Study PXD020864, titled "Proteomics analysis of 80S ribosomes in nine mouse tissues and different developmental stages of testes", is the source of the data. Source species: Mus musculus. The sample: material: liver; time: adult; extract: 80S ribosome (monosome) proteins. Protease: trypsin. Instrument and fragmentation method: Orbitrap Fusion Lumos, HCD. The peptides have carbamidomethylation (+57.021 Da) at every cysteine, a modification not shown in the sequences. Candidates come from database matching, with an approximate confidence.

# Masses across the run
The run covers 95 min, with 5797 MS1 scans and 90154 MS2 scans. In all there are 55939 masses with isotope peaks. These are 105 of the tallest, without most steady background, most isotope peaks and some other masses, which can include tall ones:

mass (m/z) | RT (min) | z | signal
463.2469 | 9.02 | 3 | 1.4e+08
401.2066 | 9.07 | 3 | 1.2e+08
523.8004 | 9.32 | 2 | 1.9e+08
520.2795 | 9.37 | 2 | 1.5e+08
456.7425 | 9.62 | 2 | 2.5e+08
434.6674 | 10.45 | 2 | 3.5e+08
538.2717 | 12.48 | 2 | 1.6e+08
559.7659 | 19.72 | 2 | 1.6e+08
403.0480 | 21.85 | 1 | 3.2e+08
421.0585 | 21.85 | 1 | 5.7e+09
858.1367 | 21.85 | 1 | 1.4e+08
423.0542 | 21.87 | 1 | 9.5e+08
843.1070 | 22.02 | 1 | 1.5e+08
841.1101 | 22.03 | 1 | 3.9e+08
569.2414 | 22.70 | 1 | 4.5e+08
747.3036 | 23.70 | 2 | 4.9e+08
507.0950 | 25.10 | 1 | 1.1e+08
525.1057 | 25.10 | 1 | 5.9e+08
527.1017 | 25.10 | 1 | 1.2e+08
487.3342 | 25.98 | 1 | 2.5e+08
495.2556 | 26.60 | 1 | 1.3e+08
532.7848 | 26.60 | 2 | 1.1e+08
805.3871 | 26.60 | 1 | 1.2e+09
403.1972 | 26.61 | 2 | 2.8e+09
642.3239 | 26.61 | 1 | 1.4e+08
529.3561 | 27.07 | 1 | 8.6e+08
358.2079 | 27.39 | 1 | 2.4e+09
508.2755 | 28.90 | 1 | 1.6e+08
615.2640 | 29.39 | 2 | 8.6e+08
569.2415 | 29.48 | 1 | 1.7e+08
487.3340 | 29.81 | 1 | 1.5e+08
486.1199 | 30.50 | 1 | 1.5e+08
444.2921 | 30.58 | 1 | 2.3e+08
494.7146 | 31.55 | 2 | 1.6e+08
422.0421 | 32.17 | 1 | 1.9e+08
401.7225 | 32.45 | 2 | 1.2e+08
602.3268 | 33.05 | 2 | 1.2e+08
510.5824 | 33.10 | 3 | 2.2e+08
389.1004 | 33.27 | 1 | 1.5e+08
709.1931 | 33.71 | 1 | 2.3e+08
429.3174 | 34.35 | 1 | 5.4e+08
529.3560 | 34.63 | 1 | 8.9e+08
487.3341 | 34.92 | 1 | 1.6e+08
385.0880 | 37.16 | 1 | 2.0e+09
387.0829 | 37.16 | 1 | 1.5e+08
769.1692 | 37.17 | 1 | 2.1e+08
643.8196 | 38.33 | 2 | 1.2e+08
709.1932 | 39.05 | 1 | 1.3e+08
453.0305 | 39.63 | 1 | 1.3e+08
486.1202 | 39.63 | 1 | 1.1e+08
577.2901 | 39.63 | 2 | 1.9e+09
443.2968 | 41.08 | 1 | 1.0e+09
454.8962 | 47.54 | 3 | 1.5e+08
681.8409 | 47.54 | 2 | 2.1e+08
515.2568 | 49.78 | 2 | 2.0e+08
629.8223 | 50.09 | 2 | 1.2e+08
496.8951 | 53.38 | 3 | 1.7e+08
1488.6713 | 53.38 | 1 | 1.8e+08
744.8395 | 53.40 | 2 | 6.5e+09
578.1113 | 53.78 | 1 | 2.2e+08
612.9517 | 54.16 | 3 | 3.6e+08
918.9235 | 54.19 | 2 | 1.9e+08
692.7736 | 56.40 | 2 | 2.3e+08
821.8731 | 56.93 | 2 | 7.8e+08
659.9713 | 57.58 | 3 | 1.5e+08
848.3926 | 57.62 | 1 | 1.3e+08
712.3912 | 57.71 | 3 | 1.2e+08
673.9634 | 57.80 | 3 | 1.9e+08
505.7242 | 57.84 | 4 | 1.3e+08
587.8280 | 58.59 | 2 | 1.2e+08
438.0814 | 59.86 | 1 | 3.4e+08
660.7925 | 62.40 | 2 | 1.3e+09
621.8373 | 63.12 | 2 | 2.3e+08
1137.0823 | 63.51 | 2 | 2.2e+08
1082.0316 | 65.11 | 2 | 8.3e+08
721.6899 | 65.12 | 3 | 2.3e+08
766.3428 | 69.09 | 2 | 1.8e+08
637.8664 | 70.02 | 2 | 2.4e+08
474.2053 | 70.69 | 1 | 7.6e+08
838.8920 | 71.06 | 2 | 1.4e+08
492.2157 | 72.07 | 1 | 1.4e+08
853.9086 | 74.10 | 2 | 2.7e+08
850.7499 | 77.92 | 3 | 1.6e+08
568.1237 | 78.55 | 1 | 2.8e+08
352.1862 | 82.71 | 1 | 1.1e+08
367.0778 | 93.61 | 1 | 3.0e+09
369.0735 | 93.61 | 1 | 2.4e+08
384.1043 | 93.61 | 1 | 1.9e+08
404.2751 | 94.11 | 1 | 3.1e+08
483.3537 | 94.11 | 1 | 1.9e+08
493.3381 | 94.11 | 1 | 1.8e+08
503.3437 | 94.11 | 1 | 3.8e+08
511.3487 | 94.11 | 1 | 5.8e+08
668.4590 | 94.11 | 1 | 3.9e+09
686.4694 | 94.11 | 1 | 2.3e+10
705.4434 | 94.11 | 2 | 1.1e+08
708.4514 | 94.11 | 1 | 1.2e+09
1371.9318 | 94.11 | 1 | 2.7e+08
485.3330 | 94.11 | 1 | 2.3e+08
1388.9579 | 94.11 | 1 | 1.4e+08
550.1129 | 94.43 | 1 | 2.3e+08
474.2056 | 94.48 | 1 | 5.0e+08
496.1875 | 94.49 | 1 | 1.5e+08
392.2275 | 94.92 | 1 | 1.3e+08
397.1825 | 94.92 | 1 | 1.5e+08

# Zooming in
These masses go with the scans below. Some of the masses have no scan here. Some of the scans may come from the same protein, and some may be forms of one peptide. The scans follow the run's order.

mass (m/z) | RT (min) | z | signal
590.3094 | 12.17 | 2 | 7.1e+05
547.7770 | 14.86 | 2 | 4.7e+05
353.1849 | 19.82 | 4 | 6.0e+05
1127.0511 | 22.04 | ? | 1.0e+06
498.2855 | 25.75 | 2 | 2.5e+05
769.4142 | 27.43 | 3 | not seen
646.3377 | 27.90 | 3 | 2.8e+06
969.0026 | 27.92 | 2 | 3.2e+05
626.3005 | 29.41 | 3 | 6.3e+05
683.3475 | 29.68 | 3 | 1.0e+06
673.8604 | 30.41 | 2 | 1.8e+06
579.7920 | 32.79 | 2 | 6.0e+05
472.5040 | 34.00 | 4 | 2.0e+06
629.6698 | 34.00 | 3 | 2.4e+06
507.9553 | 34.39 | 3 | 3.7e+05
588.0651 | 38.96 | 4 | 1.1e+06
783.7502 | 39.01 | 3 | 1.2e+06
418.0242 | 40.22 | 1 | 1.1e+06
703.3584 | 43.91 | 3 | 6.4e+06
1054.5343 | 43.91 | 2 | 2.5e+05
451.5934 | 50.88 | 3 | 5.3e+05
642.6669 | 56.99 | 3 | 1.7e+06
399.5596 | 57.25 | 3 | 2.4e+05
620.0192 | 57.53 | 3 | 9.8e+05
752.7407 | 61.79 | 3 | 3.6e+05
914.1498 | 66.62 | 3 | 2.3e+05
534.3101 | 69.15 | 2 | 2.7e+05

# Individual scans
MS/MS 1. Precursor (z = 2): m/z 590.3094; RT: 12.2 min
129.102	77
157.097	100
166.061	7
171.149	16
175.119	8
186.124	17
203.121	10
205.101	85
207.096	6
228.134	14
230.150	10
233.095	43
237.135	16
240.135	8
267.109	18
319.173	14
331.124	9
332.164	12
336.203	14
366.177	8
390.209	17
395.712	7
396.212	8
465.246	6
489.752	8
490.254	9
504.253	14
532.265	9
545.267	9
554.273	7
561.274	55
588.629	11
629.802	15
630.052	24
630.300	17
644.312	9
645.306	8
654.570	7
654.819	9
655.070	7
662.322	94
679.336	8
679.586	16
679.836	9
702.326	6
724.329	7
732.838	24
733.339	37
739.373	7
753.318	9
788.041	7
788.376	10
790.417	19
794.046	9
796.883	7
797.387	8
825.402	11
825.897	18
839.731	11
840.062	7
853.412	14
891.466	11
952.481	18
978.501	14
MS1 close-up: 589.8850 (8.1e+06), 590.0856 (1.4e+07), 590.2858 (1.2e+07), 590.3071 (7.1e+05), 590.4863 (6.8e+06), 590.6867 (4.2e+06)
Best hit: VQVNYKGESR
Confidence: 0.90
Protein: Heat shock 70 kDa protein 1A (Hspa1a, Q61696) (or a close relative)
Annotation: y(1) at 175.119; b(2) at 228.134; y(9)-NH3^2 at 532.265; y(6) at 739.373; y(7) at 853.412; y(8) at 952.481

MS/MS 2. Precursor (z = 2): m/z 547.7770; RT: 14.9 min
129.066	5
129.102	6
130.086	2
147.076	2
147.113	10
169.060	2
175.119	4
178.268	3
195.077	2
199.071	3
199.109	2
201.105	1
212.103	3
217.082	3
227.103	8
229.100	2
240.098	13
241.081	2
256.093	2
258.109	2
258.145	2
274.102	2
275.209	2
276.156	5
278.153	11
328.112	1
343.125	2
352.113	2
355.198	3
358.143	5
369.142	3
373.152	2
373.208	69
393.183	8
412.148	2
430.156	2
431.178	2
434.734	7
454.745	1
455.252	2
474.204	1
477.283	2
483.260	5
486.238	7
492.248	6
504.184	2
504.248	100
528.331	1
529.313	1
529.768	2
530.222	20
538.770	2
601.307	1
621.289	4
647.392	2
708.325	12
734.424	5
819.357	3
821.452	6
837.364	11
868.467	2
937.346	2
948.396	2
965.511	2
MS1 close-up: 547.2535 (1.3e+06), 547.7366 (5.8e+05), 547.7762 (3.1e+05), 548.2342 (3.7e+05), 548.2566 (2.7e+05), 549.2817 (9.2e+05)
Best hit: (+42.01)-SGSSSVAAMKK
Confidence: 0.90
Protein: Guanine nucleotide-binding protein G(I)/G(S)/G(O) subunit gamma-5 (Gng5, Q80SZ7)
Annotation: y(1)-H2O at 129.102; y(1)-NH3 at 130.086; y(1) at 147.113; b(2)-H2O at 169.060; b(3)-H2O at 256.093; b(3) at 274.102; y(2) at 275.209; b(4)-H2O at 343.125; b(5)-H2O at 430.156; y(9)^2 at 454.745; y(9)^2 13C at 455.252; y(4) at 477.283; y(10)^2 at 483.260; parent-H2O^2 at 538.770; y(6) at 647.392; y(7) at 734.424; y(8) at 821.452; y(10) at 965.511

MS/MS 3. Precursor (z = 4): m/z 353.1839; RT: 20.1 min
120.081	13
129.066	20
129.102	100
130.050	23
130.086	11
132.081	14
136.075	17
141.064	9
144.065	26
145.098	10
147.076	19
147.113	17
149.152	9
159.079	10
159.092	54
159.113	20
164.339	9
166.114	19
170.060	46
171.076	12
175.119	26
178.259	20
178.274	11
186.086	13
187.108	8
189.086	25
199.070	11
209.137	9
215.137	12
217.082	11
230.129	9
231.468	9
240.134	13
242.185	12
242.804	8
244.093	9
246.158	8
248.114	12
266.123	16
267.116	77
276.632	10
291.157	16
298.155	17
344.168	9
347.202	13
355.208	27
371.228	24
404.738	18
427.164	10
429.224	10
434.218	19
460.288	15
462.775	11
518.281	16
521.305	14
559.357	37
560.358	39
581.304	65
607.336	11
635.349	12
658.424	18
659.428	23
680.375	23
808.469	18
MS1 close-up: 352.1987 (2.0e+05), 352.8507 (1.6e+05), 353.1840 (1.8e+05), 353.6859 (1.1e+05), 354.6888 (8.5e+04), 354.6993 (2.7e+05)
Best hit: GADTAWKVPEHAK
Confidence: 0.99
Protein: Large ribosomal subunit protein mL62 (Mrpl58, Q8R035)
Annotation: b(2) at 129.066; y(1)-H2O at 129.102; y(1)-NH3 at 130.086; y(1) at 147.113; W immonium at 159.092; b(3) at 244.093; y(5)^2 at 291.157; y(3) at 355.208; y(7)^2 at 404.738; y(5) at 581.304; y(6) at 680.375; y(7) at 808.469
Further peaks fit a co-eluting peptide: MGAHVVLTAR/3 at m/z 352.20, with y(1) at 175.119; y(2) at 246.158; y(3) at 347.202; y(4) at 460.288; y(5) at 559.357; y(6) at 658.424

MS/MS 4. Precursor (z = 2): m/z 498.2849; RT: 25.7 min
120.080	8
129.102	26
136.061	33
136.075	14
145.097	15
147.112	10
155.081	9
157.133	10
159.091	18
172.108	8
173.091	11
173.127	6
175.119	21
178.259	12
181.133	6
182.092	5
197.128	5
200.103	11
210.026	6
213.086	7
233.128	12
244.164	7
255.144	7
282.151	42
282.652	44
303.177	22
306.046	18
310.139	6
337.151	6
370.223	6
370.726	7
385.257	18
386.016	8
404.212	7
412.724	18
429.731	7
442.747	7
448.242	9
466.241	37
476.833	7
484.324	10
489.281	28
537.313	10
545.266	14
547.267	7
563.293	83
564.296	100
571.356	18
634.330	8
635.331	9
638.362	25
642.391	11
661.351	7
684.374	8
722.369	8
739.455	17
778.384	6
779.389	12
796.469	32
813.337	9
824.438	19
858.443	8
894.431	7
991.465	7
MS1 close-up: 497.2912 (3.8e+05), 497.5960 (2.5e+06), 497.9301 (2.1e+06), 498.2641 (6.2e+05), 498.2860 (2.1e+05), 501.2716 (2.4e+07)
Best hit: QAGPASVPLR
Confidence: 0.99
Protein: Protein disulfide-isomerase A3 (Pdia3, P27773)
Annotation: a(2) at 172.108; y(1) at 175.119; b(2)-H2O at 182.092; b(2) at 200.103; b(4)-NH3 at 337.151; y(7)^2 at 370.223; y(3) at 385.257; y(4) at 484.324; parent-H2O^2 at 489.281; y(5) at 571.356; y(6) at 642.391; y(7) at 739.455; y(8) at 796.469
Further peaks fit a co-eluting peptide: KKFPPDGSAPYGAR/3 at m/z 497.60, with y(3) at 303.177; y(4) at 466.241; y(5) at 563.293; y(6) at 634.330; y(8) at 778.384

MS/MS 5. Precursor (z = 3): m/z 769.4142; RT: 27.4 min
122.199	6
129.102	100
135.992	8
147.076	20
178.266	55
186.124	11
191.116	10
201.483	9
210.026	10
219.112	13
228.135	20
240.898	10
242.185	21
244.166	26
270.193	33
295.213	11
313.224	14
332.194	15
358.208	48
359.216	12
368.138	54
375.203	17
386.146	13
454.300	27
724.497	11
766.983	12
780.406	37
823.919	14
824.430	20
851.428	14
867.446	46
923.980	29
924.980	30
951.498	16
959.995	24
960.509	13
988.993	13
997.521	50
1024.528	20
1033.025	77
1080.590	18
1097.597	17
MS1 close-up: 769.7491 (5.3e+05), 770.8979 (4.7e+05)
Best hit: IKAFLSSPEHVNRPINGNGKQ
Confidence: 0.90
Protein: Glutathione S-transferase P 1 (Gstp1, P19157) (or a close relative)
Annotation: y(1) at 147.076; b(2) at 242.185; b(3)-H2O at 295.213; b(3) at 313.224; y(3) at 332.194; y(14)^2 at 780.406; y(15)^2 at 823.919; y(16)^2 at 867.446; y(17)^2 at 923.980; y(18)-NH3^2 at 988.993; y(18)^2 at 997.521; y(19)-NH3^2 at 1024.528; y(19)^2 at 1033.025; b(20)^2 at 1080.590; y(10) at 1097.597

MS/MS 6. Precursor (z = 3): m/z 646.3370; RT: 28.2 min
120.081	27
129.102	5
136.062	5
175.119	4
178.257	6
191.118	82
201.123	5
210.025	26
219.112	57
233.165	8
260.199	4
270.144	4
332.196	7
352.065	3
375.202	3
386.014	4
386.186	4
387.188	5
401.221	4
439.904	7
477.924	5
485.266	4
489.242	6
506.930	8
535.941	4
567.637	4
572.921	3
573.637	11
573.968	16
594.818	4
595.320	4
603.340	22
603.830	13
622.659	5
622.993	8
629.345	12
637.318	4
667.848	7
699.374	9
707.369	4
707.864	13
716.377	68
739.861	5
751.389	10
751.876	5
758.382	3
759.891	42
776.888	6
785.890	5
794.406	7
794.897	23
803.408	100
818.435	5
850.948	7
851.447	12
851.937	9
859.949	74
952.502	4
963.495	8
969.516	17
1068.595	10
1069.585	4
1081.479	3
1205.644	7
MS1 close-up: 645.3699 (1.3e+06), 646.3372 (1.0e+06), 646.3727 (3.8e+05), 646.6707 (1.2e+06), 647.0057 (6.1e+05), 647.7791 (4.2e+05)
Best hit: AFLSSPEHVNRPINGNGK
Confidence: 0.99
Protein: Glutathione S-transferase P 1 (Gstp1, P19157) (or a close relative)
Annotation: F immonium at 120.081; y(1)-H2O at 129.102; a(2) at 191.118; LS internal at 201.123; b(2) at 219.112; b(3) at 332.196; y(4) at 375.202; b(4)-H2O at 401.221; y(9)^2 at 485.266; y(5) at 489.242; y(15)^3 at 535.941; y(16)^3 at 573.637; y(16)^3 13C at 573.968; y(11)-NH3^2 at 594.818; y(11)-NH3^2 13C at 595.320; y(11)^2 at 603.340; y(17)^3 at 622.659; y(17)^3 13C at 622.993; y(12)^2 at 667.848; y(7) at 699.374; y(13)-H2O^2 at 707.369; y(13)-NH3^2 at 707.864; y(13)^2 at 716.377; y(14)-NH3^2 at 751.389; y(14)^2 at 759.891; y(15)-H2O^2 at 794.406; y(15)-NH3^2 at 794.897; y(15)^2 at 803.408; y(16)-H2O^2 at 850.948; y(16)-NH3^2 at 851.447; y(16)^2 at 859.949; y(9)-NH3 at 952.502; y(9) at 969.516; y(10) at 1068.595; y(11) at 1205.644

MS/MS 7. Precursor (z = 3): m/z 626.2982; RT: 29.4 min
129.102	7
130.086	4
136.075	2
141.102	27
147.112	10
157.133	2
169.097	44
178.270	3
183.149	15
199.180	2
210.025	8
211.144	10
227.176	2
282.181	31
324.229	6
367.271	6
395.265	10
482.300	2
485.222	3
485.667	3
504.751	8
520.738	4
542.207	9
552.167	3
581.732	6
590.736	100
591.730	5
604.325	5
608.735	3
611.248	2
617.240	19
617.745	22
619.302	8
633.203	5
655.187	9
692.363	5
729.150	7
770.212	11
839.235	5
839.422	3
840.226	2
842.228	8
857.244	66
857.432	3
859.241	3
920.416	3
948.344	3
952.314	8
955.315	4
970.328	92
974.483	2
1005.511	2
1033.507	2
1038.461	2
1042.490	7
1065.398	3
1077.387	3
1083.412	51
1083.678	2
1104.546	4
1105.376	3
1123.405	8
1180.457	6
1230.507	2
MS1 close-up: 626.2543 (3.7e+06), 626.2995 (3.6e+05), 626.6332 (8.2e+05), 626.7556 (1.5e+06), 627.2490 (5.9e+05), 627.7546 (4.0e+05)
Best hit: VGQEHFPNEFTSGDGKK
Confidence: 0.60
Next best: something else (0.40)
Protein: Beta-ureidopropionase (Upb1, Q8VC97), if the peptide is right
Annotation: a(2) at 129.102; y(1)-NH3 at 130.086; y(1) at 147.112; y(7) at 692.363; y(8) at 839.422; b(9) at 1038.461

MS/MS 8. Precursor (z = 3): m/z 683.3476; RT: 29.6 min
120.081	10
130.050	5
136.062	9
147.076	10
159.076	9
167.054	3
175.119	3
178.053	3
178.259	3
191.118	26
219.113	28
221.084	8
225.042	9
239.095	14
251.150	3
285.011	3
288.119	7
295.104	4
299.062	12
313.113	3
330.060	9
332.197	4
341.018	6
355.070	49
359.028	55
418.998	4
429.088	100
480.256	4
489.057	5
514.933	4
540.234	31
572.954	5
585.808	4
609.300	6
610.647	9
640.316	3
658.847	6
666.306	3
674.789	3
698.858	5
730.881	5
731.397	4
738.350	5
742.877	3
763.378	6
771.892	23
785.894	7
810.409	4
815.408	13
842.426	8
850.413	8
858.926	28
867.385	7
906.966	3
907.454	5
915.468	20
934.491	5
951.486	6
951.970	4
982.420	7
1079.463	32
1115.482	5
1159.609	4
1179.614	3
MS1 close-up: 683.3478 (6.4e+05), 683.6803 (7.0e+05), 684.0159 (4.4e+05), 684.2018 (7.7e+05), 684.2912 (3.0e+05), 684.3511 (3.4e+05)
Best hit: AFLSSPEHVNRPINGN(-17.03)GKQ
Confidence: 0.30
Next best: AFLSSPEHVNRPIN(-17.03)GNGKQ (0.30); AFLSSPEHVN(-17.03)RPINGNGKQ (0.10); something else (0.30)
The doubt is over which residue is modified.
Protein: Glutathione S-transferase P 1 (Gstp1, P19157) (or a close relative), if the peptide is right
Annotation (first sequence): F immonium at 120.081; y(1)-NH3 at 130.050; y(1) at 147.076; a(2) at 191.118; b(2) at 219.113; b(3) at 332.197; y(16)^3 at 572.954; y(17)^3 at 610.647; y(12)^2 at 658.847; y(14)-NH3^2 at 763.378; y(14)^2 at 771.892; y(8) at 810.409; y(15)^2 at 815.408; b(16)-NH3^2 at 850.413; b(16)^2 at 858.926; y(17)^2 at 915.468; b(18)^2 at 951.486; y(11) at 1179.614

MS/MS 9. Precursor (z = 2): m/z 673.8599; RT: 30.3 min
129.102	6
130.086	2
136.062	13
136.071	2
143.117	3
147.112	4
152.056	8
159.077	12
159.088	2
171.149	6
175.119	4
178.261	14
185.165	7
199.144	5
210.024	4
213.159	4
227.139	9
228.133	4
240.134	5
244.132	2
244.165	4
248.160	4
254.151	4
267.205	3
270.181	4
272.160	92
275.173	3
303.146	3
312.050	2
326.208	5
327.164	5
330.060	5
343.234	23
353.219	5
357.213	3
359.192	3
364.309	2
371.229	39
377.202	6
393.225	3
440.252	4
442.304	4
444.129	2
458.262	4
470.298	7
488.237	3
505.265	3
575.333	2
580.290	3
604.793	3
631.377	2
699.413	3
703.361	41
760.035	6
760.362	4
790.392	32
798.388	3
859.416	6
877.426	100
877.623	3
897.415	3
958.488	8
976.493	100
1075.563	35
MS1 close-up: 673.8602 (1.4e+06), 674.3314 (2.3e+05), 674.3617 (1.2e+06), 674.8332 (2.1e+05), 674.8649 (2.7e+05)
Best hit: TGLVVSSPTQETK
Confidence: 0.99
Protein: Transmembrane protein 19 (Tmem19, Q91W52)
Annotation: y(1)-H2O at 129.102; y(1)-NH3 at 130.086; y(1) at 147.112; b(2) at 159.077; VV-CO internal at 171.149; LV-CO internal at 185.165; VV internal at 199.144; LV internal at 213.159; a(3) at 244.165; y(2) at 248.160; b(3)-H2O at 254.151; GLV internal at 270.181; b(3) at 272.160; PTQ internal at 327.164; a(4) at 343.234; b(4)-H2O at 353.219; y(3)-H2O at 359.192; b(4) at 371.229; y(3) at 377.202; a(5) at 442.304; b(5) at 470.298; y(4)-NH3 at 488.237; y(4) at 505.265; y(6) at 703.361; y(7) at 790.392; y(8)-H2O at 859.416; y(8) at 877.426; y(9)-H2O at 958.488; y(9) at 976.493; y(10) at 1075.563

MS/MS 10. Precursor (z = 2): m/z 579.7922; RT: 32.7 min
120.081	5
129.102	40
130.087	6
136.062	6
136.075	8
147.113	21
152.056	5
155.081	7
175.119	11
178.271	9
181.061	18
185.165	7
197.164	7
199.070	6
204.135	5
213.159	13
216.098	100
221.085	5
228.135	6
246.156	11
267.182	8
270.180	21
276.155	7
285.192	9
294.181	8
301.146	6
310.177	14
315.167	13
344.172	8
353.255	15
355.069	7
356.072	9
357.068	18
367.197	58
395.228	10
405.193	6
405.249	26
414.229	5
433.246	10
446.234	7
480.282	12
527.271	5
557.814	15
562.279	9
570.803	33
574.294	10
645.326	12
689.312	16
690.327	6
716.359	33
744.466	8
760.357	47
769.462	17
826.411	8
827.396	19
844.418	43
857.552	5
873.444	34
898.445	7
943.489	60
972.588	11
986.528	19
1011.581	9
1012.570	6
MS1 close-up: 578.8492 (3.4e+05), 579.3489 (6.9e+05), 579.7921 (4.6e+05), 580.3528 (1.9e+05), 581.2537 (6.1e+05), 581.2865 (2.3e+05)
Best hit: SQVQASYTFK
Confidence: 0.99
Protein: Low affinity immunoglobulin gamma Fc region receptor II (Fcgr2, P08101) (or a close relative)
Annotation: F immonium at 120.081; y(1)-H2O at 129.102; y(1)-NH3 at 130.087; Y immonium at 136.075; y(1) at 147.113; b(2)-NH3 at 199.070; b(2) at 216.098; y(2) at 294.181; b(3) at 315.167; y(3) at 395.228; y(9)-H2O^2 at 527.271; y(5) at 645.326; y(6) at 716.359; y(7)-H2O at 826.411; y(7)-NH3 at 827.396; y(7) at 844.418; y(8) at 943.489

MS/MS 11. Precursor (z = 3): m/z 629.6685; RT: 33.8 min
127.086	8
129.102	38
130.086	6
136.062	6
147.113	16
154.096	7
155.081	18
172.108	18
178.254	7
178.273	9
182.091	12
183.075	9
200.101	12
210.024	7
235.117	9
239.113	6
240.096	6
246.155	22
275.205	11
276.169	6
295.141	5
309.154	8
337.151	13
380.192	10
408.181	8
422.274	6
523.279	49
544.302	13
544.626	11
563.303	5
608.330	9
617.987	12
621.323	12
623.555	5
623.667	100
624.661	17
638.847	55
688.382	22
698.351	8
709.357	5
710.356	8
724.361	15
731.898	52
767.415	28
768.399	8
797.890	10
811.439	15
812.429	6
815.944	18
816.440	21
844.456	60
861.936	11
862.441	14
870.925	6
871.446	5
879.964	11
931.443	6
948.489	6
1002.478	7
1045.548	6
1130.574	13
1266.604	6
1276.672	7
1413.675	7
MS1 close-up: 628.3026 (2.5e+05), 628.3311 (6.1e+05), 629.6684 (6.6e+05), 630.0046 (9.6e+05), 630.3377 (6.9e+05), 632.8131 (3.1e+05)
Against scan 4, the neutral mass is about 891.43 Da heavier. Recurring here: scan 4's b(2). Moved by the same mass, divided by the ion's charge: that scan's y(3) to 1276.672 (y(10) here), y(7)^2 to 815.944 (y(14)^2 here).
Best hit: QAGPASVPLRTEEEFKK
Confidence: 0.99
Protein: Protein disulfide-isomerase A3 (Pdia3, P27773)
Annotation: GP-CO internal at 127.086; y(1)-H2O at 129.102; y(1)-NH3 at 130.086; y(1) at 147.113; GP internal at 155.081; a(2) at 172.108; b(2)-H2O at 182.091; b(2)-NH3 at 183.075; b(2) at 200.101; b(3)-H2O at 239.113; b(3)-NH3 at 240.096; y(2) at 275.205; FK internal at 276.169; b(4)-NH3 at 337.151; b(5)-NH3 at 408.181; y(3) at 422.274; y(15)^3 at 563.303; parent-H2O^3 at 623.667; y(10)^2 at 638.847; y(11)^2 at 688.382; b(14)-H2O^2 at 724.361; y(12)^2 at 731.898; y(13)^2 at 767.415; b(15)-H2O^2 at 797.890; y(14)^2 at 815.944; y(14)^2 13C at 816.440; y(15)^2 at 844.456; b(16)-H2O^2 at 861.936; b(16)-NH3^2 at 862.441; y(16)-NH3^2 at 871.446; y(16)^2 at 879.964; y(10) at 1276.672

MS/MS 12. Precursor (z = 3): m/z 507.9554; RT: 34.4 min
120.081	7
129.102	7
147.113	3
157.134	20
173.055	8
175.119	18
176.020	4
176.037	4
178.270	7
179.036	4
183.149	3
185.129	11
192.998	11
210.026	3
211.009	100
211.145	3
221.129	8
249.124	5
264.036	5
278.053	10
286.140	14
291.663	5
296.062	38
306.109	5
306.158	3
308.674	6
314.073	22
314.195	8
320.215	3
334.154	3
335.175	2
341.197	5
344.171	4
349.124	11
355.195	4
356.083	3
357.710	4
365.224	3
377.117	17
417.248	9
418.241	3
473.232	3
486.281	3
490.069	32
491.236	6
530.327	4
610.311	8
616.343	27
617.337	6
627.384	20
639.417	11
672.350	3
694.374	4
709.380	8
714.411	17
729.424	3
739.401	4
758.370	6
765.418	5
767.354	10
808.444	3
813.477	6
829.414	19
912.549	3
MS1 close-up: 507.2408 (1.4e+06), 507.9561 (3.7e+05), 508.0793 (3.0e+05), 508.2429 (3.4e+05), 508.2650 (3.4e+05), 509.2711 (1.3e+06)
Best hit: KHNMVVVSPILER
Confidence: 0.99
Protein: Beta-ureidopropionase (Upb1, Q8VC97)
Annotation: y(1) at 175.119; y(5)^2 at 314.195; b(6)^2 at 355.195; y(6)^2 at 357.710; y(3) at 417.248; y(4) at 530.327; b(5) at 610.311; y(5) at 627.384; b(6) at 709.380; y(6) at 714.411; b(7) at 808.444; y(7) at 813.477; y(8) at 912.549

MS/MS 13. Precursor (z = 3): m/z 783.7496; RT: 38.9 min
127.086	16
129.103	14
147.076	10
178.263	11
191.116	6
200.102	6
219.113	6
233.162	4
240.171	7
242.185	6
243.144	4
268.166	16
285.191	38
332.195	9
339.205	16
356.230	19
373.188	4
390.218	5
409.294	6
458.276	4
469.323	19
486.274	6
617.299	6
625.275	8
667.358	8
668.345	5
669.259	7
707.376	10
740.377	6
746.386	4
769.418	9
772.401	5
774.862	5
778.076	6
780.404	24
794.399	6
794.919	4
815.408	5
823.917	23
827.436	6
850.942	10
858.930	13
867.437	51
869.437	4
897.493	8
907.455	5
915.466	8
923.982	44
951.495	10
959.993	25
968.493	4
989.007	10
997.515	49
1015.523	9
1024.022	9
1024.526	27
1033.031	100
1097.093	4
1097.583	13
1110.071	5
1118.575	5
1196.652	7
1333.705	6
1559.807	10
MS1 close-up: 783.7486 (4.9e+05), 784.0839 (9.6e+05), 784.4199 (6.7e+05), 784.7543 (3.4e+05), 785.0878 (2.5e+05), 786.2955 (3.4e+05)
Relative to scan 5, this peptide measures about 43.01 Da heavier. Shared peaks include scan 5's y(1), y(3), y(10), y(14)^2, y(15)^2, y(16)^2, y(18)^2 and y(19)^2. Shifted by that mass: that scan's b(2) to 285.191, b(3) to 356.230.
Best hit: IK(+43.01)AFLSSPEHVNRPINGNGKQ
Confidence: 0.85
Next best: something else (0.15)
Protein: Glutathione S-transferase P 1 (Gstp1, P19157) (or a close relative)
Annotation: y(1) at 147.076; AF-CO internal at 191.116; AF internal at 219.113; b(4)-H2O^2 at 243.144; b(2)-NH3 at 268.166; b(2) at 285.191; y(3) at 332.195; b(3)-NH3 at 339.205; b(3) at 356.230; b(4)-NH3 at 486.274; y(6) at 617.299; y(12)^2 at 667.358; parent-NH3^3 at 778.076; y(14)^2 at 780.404; y(15)-NH3^2 at 815.408; y(15)^2 at 823.917; y(8) at 827.436; y(16)-NH3^2 at 858.930; y(16)^2 at 867.437; y(17)-NH3^2 at 915.466; y(18)-NH3^2 at 989.007; y(18)^2 at 997.515; y(19)-H2O^2 at 1024.022; y(19)-NH3^2 at 1024.526; y(19)^2 at 1033.031; y(10) at 1097.583; y(20)-NH3^2 at 1110.071; y(20)^2 at 1118.575; y(11) at 1196.652; y(12) at 1333.705; y(14) at 1559.807

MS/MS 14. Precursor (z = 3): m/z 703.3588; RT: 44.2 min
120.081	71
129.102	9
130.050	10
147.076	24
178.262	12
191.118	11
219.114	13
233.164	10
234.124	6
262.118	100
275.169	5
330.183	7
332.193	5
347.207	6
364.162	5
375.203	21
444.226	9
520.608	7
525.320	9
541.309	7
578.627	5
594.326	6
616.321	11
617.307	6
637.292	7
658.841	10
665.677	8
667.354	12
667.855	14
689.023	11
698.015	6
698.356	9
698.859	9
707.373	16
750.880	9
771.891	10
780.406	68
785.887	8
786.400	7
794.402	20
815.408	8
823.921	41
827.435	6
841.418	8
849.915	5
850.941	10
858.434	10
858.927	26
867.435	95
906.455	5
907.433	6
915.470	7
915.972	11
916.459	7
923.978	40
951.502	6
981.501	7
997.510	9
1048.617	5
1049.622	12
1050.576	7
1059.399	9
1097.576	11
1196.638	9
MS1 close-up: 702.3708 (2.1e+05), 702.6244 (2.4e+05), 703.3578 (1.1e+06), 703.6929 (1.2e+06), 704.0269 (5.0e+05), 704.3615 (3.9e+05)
Relative to scan 13, the neutral mass is about 241.17 Da lighter. The peaks in common include that scan's y(8), y(10), y(11), y(12)^2, y(14)^2, y(15)^2, y(16)^2 and y(18)^2.
Best hit: (+43.01)-AFLSSPEHVNRPINGNGKQ
Confidence: 0.85
Next best: something else (0.15)
Protein: Glutathione S-transferase P 1 (Gstp1, P19157) (or a close relative)
Annotation: F immonium at 120.081; y(1)-NH3 at 130.050; y(1) at 147.076; a(2) at 234.124; b(2) at 262.118; y(2) at 275.169; y(3) at 332.193; a(3) at 347.207; PEH internal at 364.162; b(3) at 375.203; b(4)-H2O at 444.226; y(16)^3 at 578.627; y(17)^3 at 616.321; y(6) at 617.307; y(12)-NH3^2 at 658.841; y(12)^2 at 667.354; y(12)^2 13C at 667.855; y(14)-NH3^2 at 771.891; y(14)^2 at 780.406; b(14)-H2O^2 at 794.402; y(15)-NH3^2 at 815.408; y(15)^2 at 823.921; y(8) at 827.435; y(16)-H2O^2 at 858.434; y(16)-NH3^2 at 858.927; y(16)^2 at 867.435; y(17)-NH3^2 at 915.470; y(17)-NH3^2 13C at 915.972; y(17)^2 at 923.978; b(18)^2 at 981.501; y(18)^2 at 997.510; y(10) at 1097.576; y(11) at 1196.638

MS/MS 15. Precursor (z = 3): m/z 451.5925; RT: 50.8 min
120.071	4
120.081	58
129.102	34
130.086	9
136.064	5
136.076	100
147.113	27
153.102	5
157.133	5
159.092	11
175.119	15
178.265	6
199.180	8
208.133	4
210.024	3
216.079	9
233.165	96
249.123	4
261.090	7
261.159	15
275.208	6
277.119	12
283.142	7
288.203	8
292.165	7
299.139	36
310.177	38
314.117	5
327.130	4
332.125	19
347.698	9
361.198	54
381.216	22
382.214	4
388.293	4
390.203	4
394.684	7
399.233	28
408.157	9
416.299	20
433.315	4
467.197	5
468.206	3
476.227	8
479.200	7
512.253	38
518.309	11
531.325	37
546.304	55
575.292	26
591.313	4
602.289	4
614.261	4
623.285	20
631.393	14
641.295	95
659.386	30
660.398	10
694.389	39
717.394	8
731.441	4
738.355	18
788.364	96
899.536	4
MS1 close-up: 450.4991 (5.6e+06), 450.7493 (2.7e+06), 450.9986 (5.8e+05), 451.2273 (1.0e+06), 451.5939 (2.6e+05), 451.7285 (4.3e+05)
Best hit: RLEFLYDKLR
Confidence: 0.99
Protein: Protein transport protein Sec31A (Sec31a, Q3UPL0)
Annotation: F immonium at 120.081; Y immonium at 136.076; y(1) at 175.119; y(2) at 288.203; y(5)^2 at 347.698; b(3)-NH3 at 382.214; b(3) at 399.233; y(3) at 416.299; a(4) at 518.309; y(4) at 531.325; b(4) at 546.304; a(5) at 631.393; b(5) at 659.386; y(5) at 694.389
Further peaks fit a co-eluting peptide: LFEMAYK/2 at m/z 451.23, with y(1) at 147.113; b(2) at 261.159; y(2) at 310.177; y(3) at 381.216; b(3) at 390.203; y(4) at 512.253; y(5) at 641.295; y(6) at 788.364

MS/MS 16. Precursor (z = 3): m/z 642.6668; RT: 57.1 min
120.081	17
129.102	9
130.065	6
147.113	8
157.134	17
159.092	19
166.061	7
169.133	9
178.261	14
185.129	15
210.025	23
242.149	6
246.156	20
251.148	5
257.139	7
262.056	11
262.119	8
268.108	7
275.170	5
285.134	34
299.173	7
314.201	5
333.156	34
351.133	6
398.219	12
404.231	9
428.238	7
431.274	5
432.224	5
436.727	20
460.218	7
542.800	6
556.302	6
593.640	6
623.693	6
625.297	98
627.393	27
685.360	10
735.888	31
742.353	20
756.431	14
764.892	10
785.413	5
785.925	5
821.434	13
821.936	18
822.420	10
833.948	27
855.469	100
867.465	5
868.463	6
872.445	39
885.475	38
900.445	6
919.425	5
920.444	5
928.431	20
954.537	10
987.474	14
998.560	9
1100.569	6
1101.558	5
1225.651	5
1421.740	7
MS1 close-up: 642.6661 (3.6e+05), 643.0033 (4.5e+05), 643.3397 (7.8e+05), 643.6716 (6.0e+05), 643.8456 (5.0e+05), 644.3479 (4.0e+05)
Best hit: FHLASADWIEEPVRQK
Confidence: 0.99
Protein: Large ribosomal subunit protein mL62 (Mrpl58, Q8R035)
Annotation: F immonium at 120.081; y(1)-H2O at 129.102; y(1) at 147.113; W immonium at 159.092; a(2) at 257.139; y(2) at 275.170; b(2) at 285.134; y(5)^2 at 314.201; b(3) at 398.219; y(3) at 431.274; y(15)^3 at 593.640; y(5) at 627.393; b(7) at 742.353; y(6) at 756.431; y(13)^2 at 764.892; y(14)^2 at 821.434; y(14)^2 13C at 821.936; y(7)-H2O at 867.465; y(7)-NH3 at 868.463; y(7) at 885.475; b(8) at 928.431; y(8) at 998.560

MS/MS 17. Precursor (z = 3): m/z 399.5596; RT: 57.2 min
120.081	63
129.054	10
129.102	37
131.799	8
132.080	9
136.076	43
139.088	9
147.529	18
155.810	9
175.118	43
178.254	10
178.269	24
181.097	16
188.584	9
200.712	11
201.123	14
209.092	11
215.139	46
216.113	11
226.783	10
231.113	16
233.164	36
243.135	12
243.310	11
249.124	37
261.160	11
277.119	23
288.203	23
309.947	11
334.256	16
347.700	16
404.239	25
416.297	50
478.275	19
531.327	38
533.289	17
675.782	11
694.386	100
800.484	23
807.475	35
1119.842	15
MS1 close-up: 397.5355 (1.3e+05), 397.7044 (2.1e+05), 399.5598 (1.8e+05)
Relative to scan 15, the neutral mass is about 156.10 Da lighter. Shared peaks include scan 15's y(1), y(2), y(3), y(4), y(5) and y(5)^2. Shifted by that mass: that scan's b(3) to 243.135 (b(2) here).
Best hit: LEFLYDKLR
Confidence: 0.99
Protein: Protein transport protein Sec31A (Sec31a, Q3UPL0)
Annotation: F immonium at 120.081; Y immonium at 136.076; y(1) at 175.118; a(2) at 215.139; FL-CO internal at 233.164; b(2) at 243.135; EF-CO internal at 249.124; FL internal at 261.160; EF internal at 277.119; y(2) at 288.203; y(5)^2 at 347.700; y(6)^2 at 404.239; y(3) at 416.297; y(4) at 531.327; y(8)-H2O^2 at 533.289; y(5) at 694.386; y(6) at 807.475

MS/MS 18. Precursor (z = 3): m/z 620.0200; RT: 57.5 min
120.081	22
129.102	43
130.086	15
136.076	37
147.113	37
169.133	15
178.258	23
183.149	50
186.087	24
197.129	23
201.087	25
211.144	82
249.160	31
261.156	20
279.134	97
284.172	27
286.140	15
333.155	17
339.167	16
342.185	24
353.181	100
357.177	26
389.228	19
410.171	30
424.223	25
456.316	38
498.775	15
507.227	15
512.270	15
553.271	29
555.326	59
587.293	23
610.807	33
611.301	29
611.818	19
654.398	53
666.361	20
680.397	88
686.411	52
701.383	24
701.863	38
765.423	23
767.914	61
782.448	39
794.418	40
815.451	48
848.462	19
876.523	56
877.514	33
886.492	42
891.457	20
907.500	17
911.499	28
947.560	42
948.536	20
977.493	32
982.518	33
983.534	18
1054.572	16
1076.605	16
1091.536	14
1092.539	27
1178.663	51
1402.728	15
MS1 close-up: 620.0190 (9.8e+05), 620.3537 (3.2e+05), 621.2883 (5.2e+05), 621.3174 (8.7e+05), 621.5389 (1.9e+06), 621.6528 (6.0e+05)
Best hit: IPLPTSAPVAEQVSALHK
Confidence: 0.99
Protein: Beta-ureidopropionase (Upb1, Q8VC97)
Annotation: y(1)-H2O at 129.102; y(1)-NH3 at 130.086; y(1) at 147.113; a(2) at 183.149; b(2) at 211.144; y(2) at 284.172; PTS internal at 286.140; EQV-H2O internal at 339.167; EQV internal at 357.177; y(5) at 555.326; y(6) at 654.398; b(7) at 680.397; y(7)-NH3 at 765.423; y(15)^2 at 767.914; y(7) at 782.448; y(16)-H2O^2 at 815.451; b(9) at 876.523; y(8) at 911.499; b(10) at 947.560; y(9) at 982.518; b(11) at 1076.605; y(11) at 1178.663
Further peaks fit a co-eluting peptide: GQFLQLSQYR/2 at m/z 620.33, with b(2) at 186.087; b(3) at 333.155; y(4) at 553.271; y(5) at 666.361; y(6) at 794.418; y(7) at 907.500; y(8) at 1054.572

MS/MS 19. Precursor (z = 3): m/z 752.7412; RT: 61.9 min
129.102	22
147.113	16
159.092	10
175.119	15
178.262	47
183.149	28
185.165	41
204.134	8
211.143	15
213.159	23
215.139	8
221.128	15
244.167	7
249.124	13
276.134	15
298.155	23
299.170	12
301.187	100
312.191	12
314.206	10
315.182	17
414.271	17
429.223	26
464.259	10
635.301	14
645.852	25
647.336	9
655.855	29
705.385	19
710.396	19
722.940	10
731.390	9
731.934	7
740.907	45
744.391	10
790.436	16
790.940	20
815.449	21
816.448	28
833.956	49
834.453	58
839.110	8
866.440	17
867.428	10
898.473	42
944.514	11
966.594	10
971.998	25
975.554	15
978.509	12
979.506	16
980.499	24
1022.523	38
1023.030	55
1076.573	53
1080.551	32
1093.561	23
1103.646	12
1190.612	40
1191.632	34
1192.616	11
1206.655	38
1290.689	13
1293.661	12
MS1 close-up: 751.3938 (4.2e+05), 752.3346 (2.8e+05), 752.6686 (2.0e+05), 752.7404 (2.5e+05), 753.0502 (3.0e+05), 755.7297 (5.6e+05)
Best hit: LVTFESVAVPLQQGAEQQRR
Confidence: 0.90
Protein: Protein transport protein Sec31A (Sec31a, Q3UPL0)
Annotation: y(1) at 175.119; a(2) at 185.165; b(2) at 213.159; b(3) at 314.206; y(11)-NH3^2 at 647.336; y(11)^2 at 655.855; y(12)^2 at 705.385; y(13)^2 at 740.907; y(14)^2 at 790.436; y(14)^2 13C at 790.940; y(15)^2 at 833.956; y(15)^2 13C at 834.453; y(16)^2 at 898.473; y(17)^2 at 971.998; y(18)^2 at 1022.523; y(18)^2 13C at 1023.030; y(11)-NH3 at 1293.661

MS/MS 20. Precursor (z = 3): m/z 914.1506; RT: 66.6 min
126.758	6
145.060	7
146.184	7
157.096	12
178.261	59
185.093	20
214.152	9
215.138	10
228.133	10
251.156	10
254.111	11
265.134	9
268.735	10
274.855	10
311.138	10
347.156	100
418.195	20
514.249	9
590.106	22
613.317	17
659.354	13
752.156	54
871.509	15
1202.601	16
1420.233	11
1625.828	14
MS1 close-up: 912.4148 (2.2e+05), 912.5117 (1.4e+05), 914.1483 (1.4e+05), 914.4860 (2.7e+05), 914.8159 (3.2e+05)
Best hit: ELAEAVKPNYSPNIVKEDLVLAPSSG
Confidence: 0.60
Next best: something else (0.40)
Protein: Beta-ureidopropionase (Upb1, Q8VC97), if the peptide is right
Annotation: y(2)-H2O at 145.060; a(2) at 215.138; y(4) at 347.156; y(5) at 418.195; b(5) at 514.249; b(6) at 613.317; b(11) at 1202.601

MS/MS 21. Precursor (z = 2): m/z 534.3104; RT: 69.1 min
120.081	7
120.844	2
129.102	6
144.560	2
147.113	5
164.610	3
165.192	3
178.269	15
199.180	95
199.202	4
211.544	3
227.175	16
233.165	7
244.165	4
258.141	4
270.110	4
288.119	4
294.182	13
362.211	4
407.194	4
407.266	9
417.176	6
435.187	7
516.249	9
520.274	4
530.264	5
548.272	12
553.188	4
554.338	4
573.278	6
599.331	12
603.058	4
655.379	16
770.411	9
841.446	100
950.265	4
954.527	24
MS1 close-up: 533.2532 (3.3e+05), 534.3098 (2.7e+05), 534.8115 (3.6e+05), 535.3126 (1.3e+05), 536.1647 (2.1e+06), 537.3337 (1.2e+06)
Best hit: IIADTFLFK
Confidence: 0.99
Protein: Isopentenyl-diphosphate Delta-isomerase 1 (Idi1, P58044)
Annotation: F immonium at 120.081; y(1)-H2O at 129.102; y(1) at 147.113; a(2) at 199.180; b(2) at 227.175; ADT-H2O internal at 270.110; ADT internal at 288.119; y(2) at 294.182; TFL internal at 362.211; y(3) at 407.266; ADTF internal at 435.187; y(4) at 554.338; y(5) at 655.379; y(6) at 770.411; y(7) at 841.446; y(8) at 954.527

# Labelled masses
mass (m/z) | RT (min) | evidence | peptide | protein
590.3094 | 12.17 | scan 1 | VQVNYKGESR | Hspa1a (or a close relative)
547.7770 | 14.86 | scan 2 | (+42.01)-SGSSSVAAMKK | Gng5
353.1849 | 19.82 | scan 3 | GADTAWKVPEHAK | Mrpl58
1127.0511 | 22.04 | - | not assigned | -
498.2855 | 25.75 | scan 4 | QAGPASVPLR | Pdia3
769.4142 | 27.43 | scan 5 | IKAFLSSPEHVNRPINGNGKQ | Gstp1 (or a close relative)
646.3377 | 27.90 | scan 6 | AFLSSPEHVNRPINGNGK | Gstp1 (or a close relative)
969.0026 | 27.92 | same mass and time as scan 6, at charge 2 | AFLSSPEHVNRPINGNGK | Gstp1 (or a close relative)
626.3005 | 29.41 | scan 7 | VGQEHFPNEFTSGDGKK (uncertain) | Upb1, if the peptide is right
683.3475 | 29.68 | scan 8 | AFLSSPEHVNRPINGN(-17.03)GKQ (only a guess) | Gstp1 (or a close relative), if the peptide is right
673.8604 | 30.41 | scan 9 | TGLVVSSPTQETK | Tmem19
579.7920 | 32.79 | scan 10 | SQVQASYTFK | Fcgr2 (or a close relative)
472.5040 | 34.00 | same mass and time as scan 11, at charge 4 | QAGPASVPLRTEEEFKK | Pdia3
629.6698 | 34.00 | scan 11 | QAGPASVPLRTEEEFKK | Pdia3
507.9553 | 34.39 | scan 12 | KHNMVVVSPILER | Upb1
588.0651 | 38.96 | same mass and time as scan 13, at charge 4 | IK(+43.01)AFLSSPEHVNRPINGNGKQ | Gstp1 (or a close relative)
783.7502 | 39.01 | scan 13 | IK(+43.01)AFLSSPEHVNRPINGNGKQ | Gstp1 (or a close relative)
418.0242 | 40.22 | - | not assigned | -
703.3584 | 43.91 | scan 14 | (+43.01)-AFLSSPEHVNRPINGNGKQ | Gstp1 (or a close relative)
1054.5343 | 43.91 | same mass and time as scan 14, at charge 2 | (+43.01)-AFLSSPEHVNRPINGNGKQ | Gstp1 (or a close relative)
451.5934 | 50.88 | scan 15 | RLEFLYDKLR | Sec31a
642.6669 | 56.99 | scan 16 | FHLASADWIEEPVRQK | Mrpl58
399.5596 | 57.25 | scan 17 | LEFLYDKLR | Sec31a
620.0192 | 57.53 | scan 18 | IPLPTSAPVAEQVSALHK | Upb1
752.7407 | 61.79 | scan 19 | LVTFESVAVPLQQGAEQQRR | Sec31a
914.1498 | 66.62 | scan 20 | ELAEAVKPNYSPNIVKEDLVLAPSSG (uncertain) | Upb1, if the peptide is right
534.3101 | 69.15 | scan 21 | IIADTFLFK | Idi1

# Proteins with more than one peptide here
- Scans 3 and 16: 2 peptides of Large ribosomal subunit protein mL62 (Mrpl58, Q8R035). These scans cover residues 54-66 and 103-118 of its 206 residues.
- Scans 4 and 11: 2 peptides of Protein disulfide-isomerase A3 (Pdia3, P27773). These scans cover residues 131-147 of its 505 residues.
- Scans 5, 6, 13 and 14: 3 peptides of Glutathione S-transferase P 1 (Gstp1, P19157). These scans cover residues 190-210 of its 210 residues. Each could also come from a close relative. Scan 8 may belong here too.
- Scans 12 and 18: 2 peptides of Beta-ureidopropionase (Upb1, Q8VC97). These scans cover residues 81-98 and 157-169 of its 393 residues. Scans 7 and 20 may belong here too.
- Scans 15, 17 and 19: 3 peptides of Protein transport protein Sec31A (Sec31a, Q3UPL0). These scans cover residues 404-423 and 1159-1168 of its 1230 residues.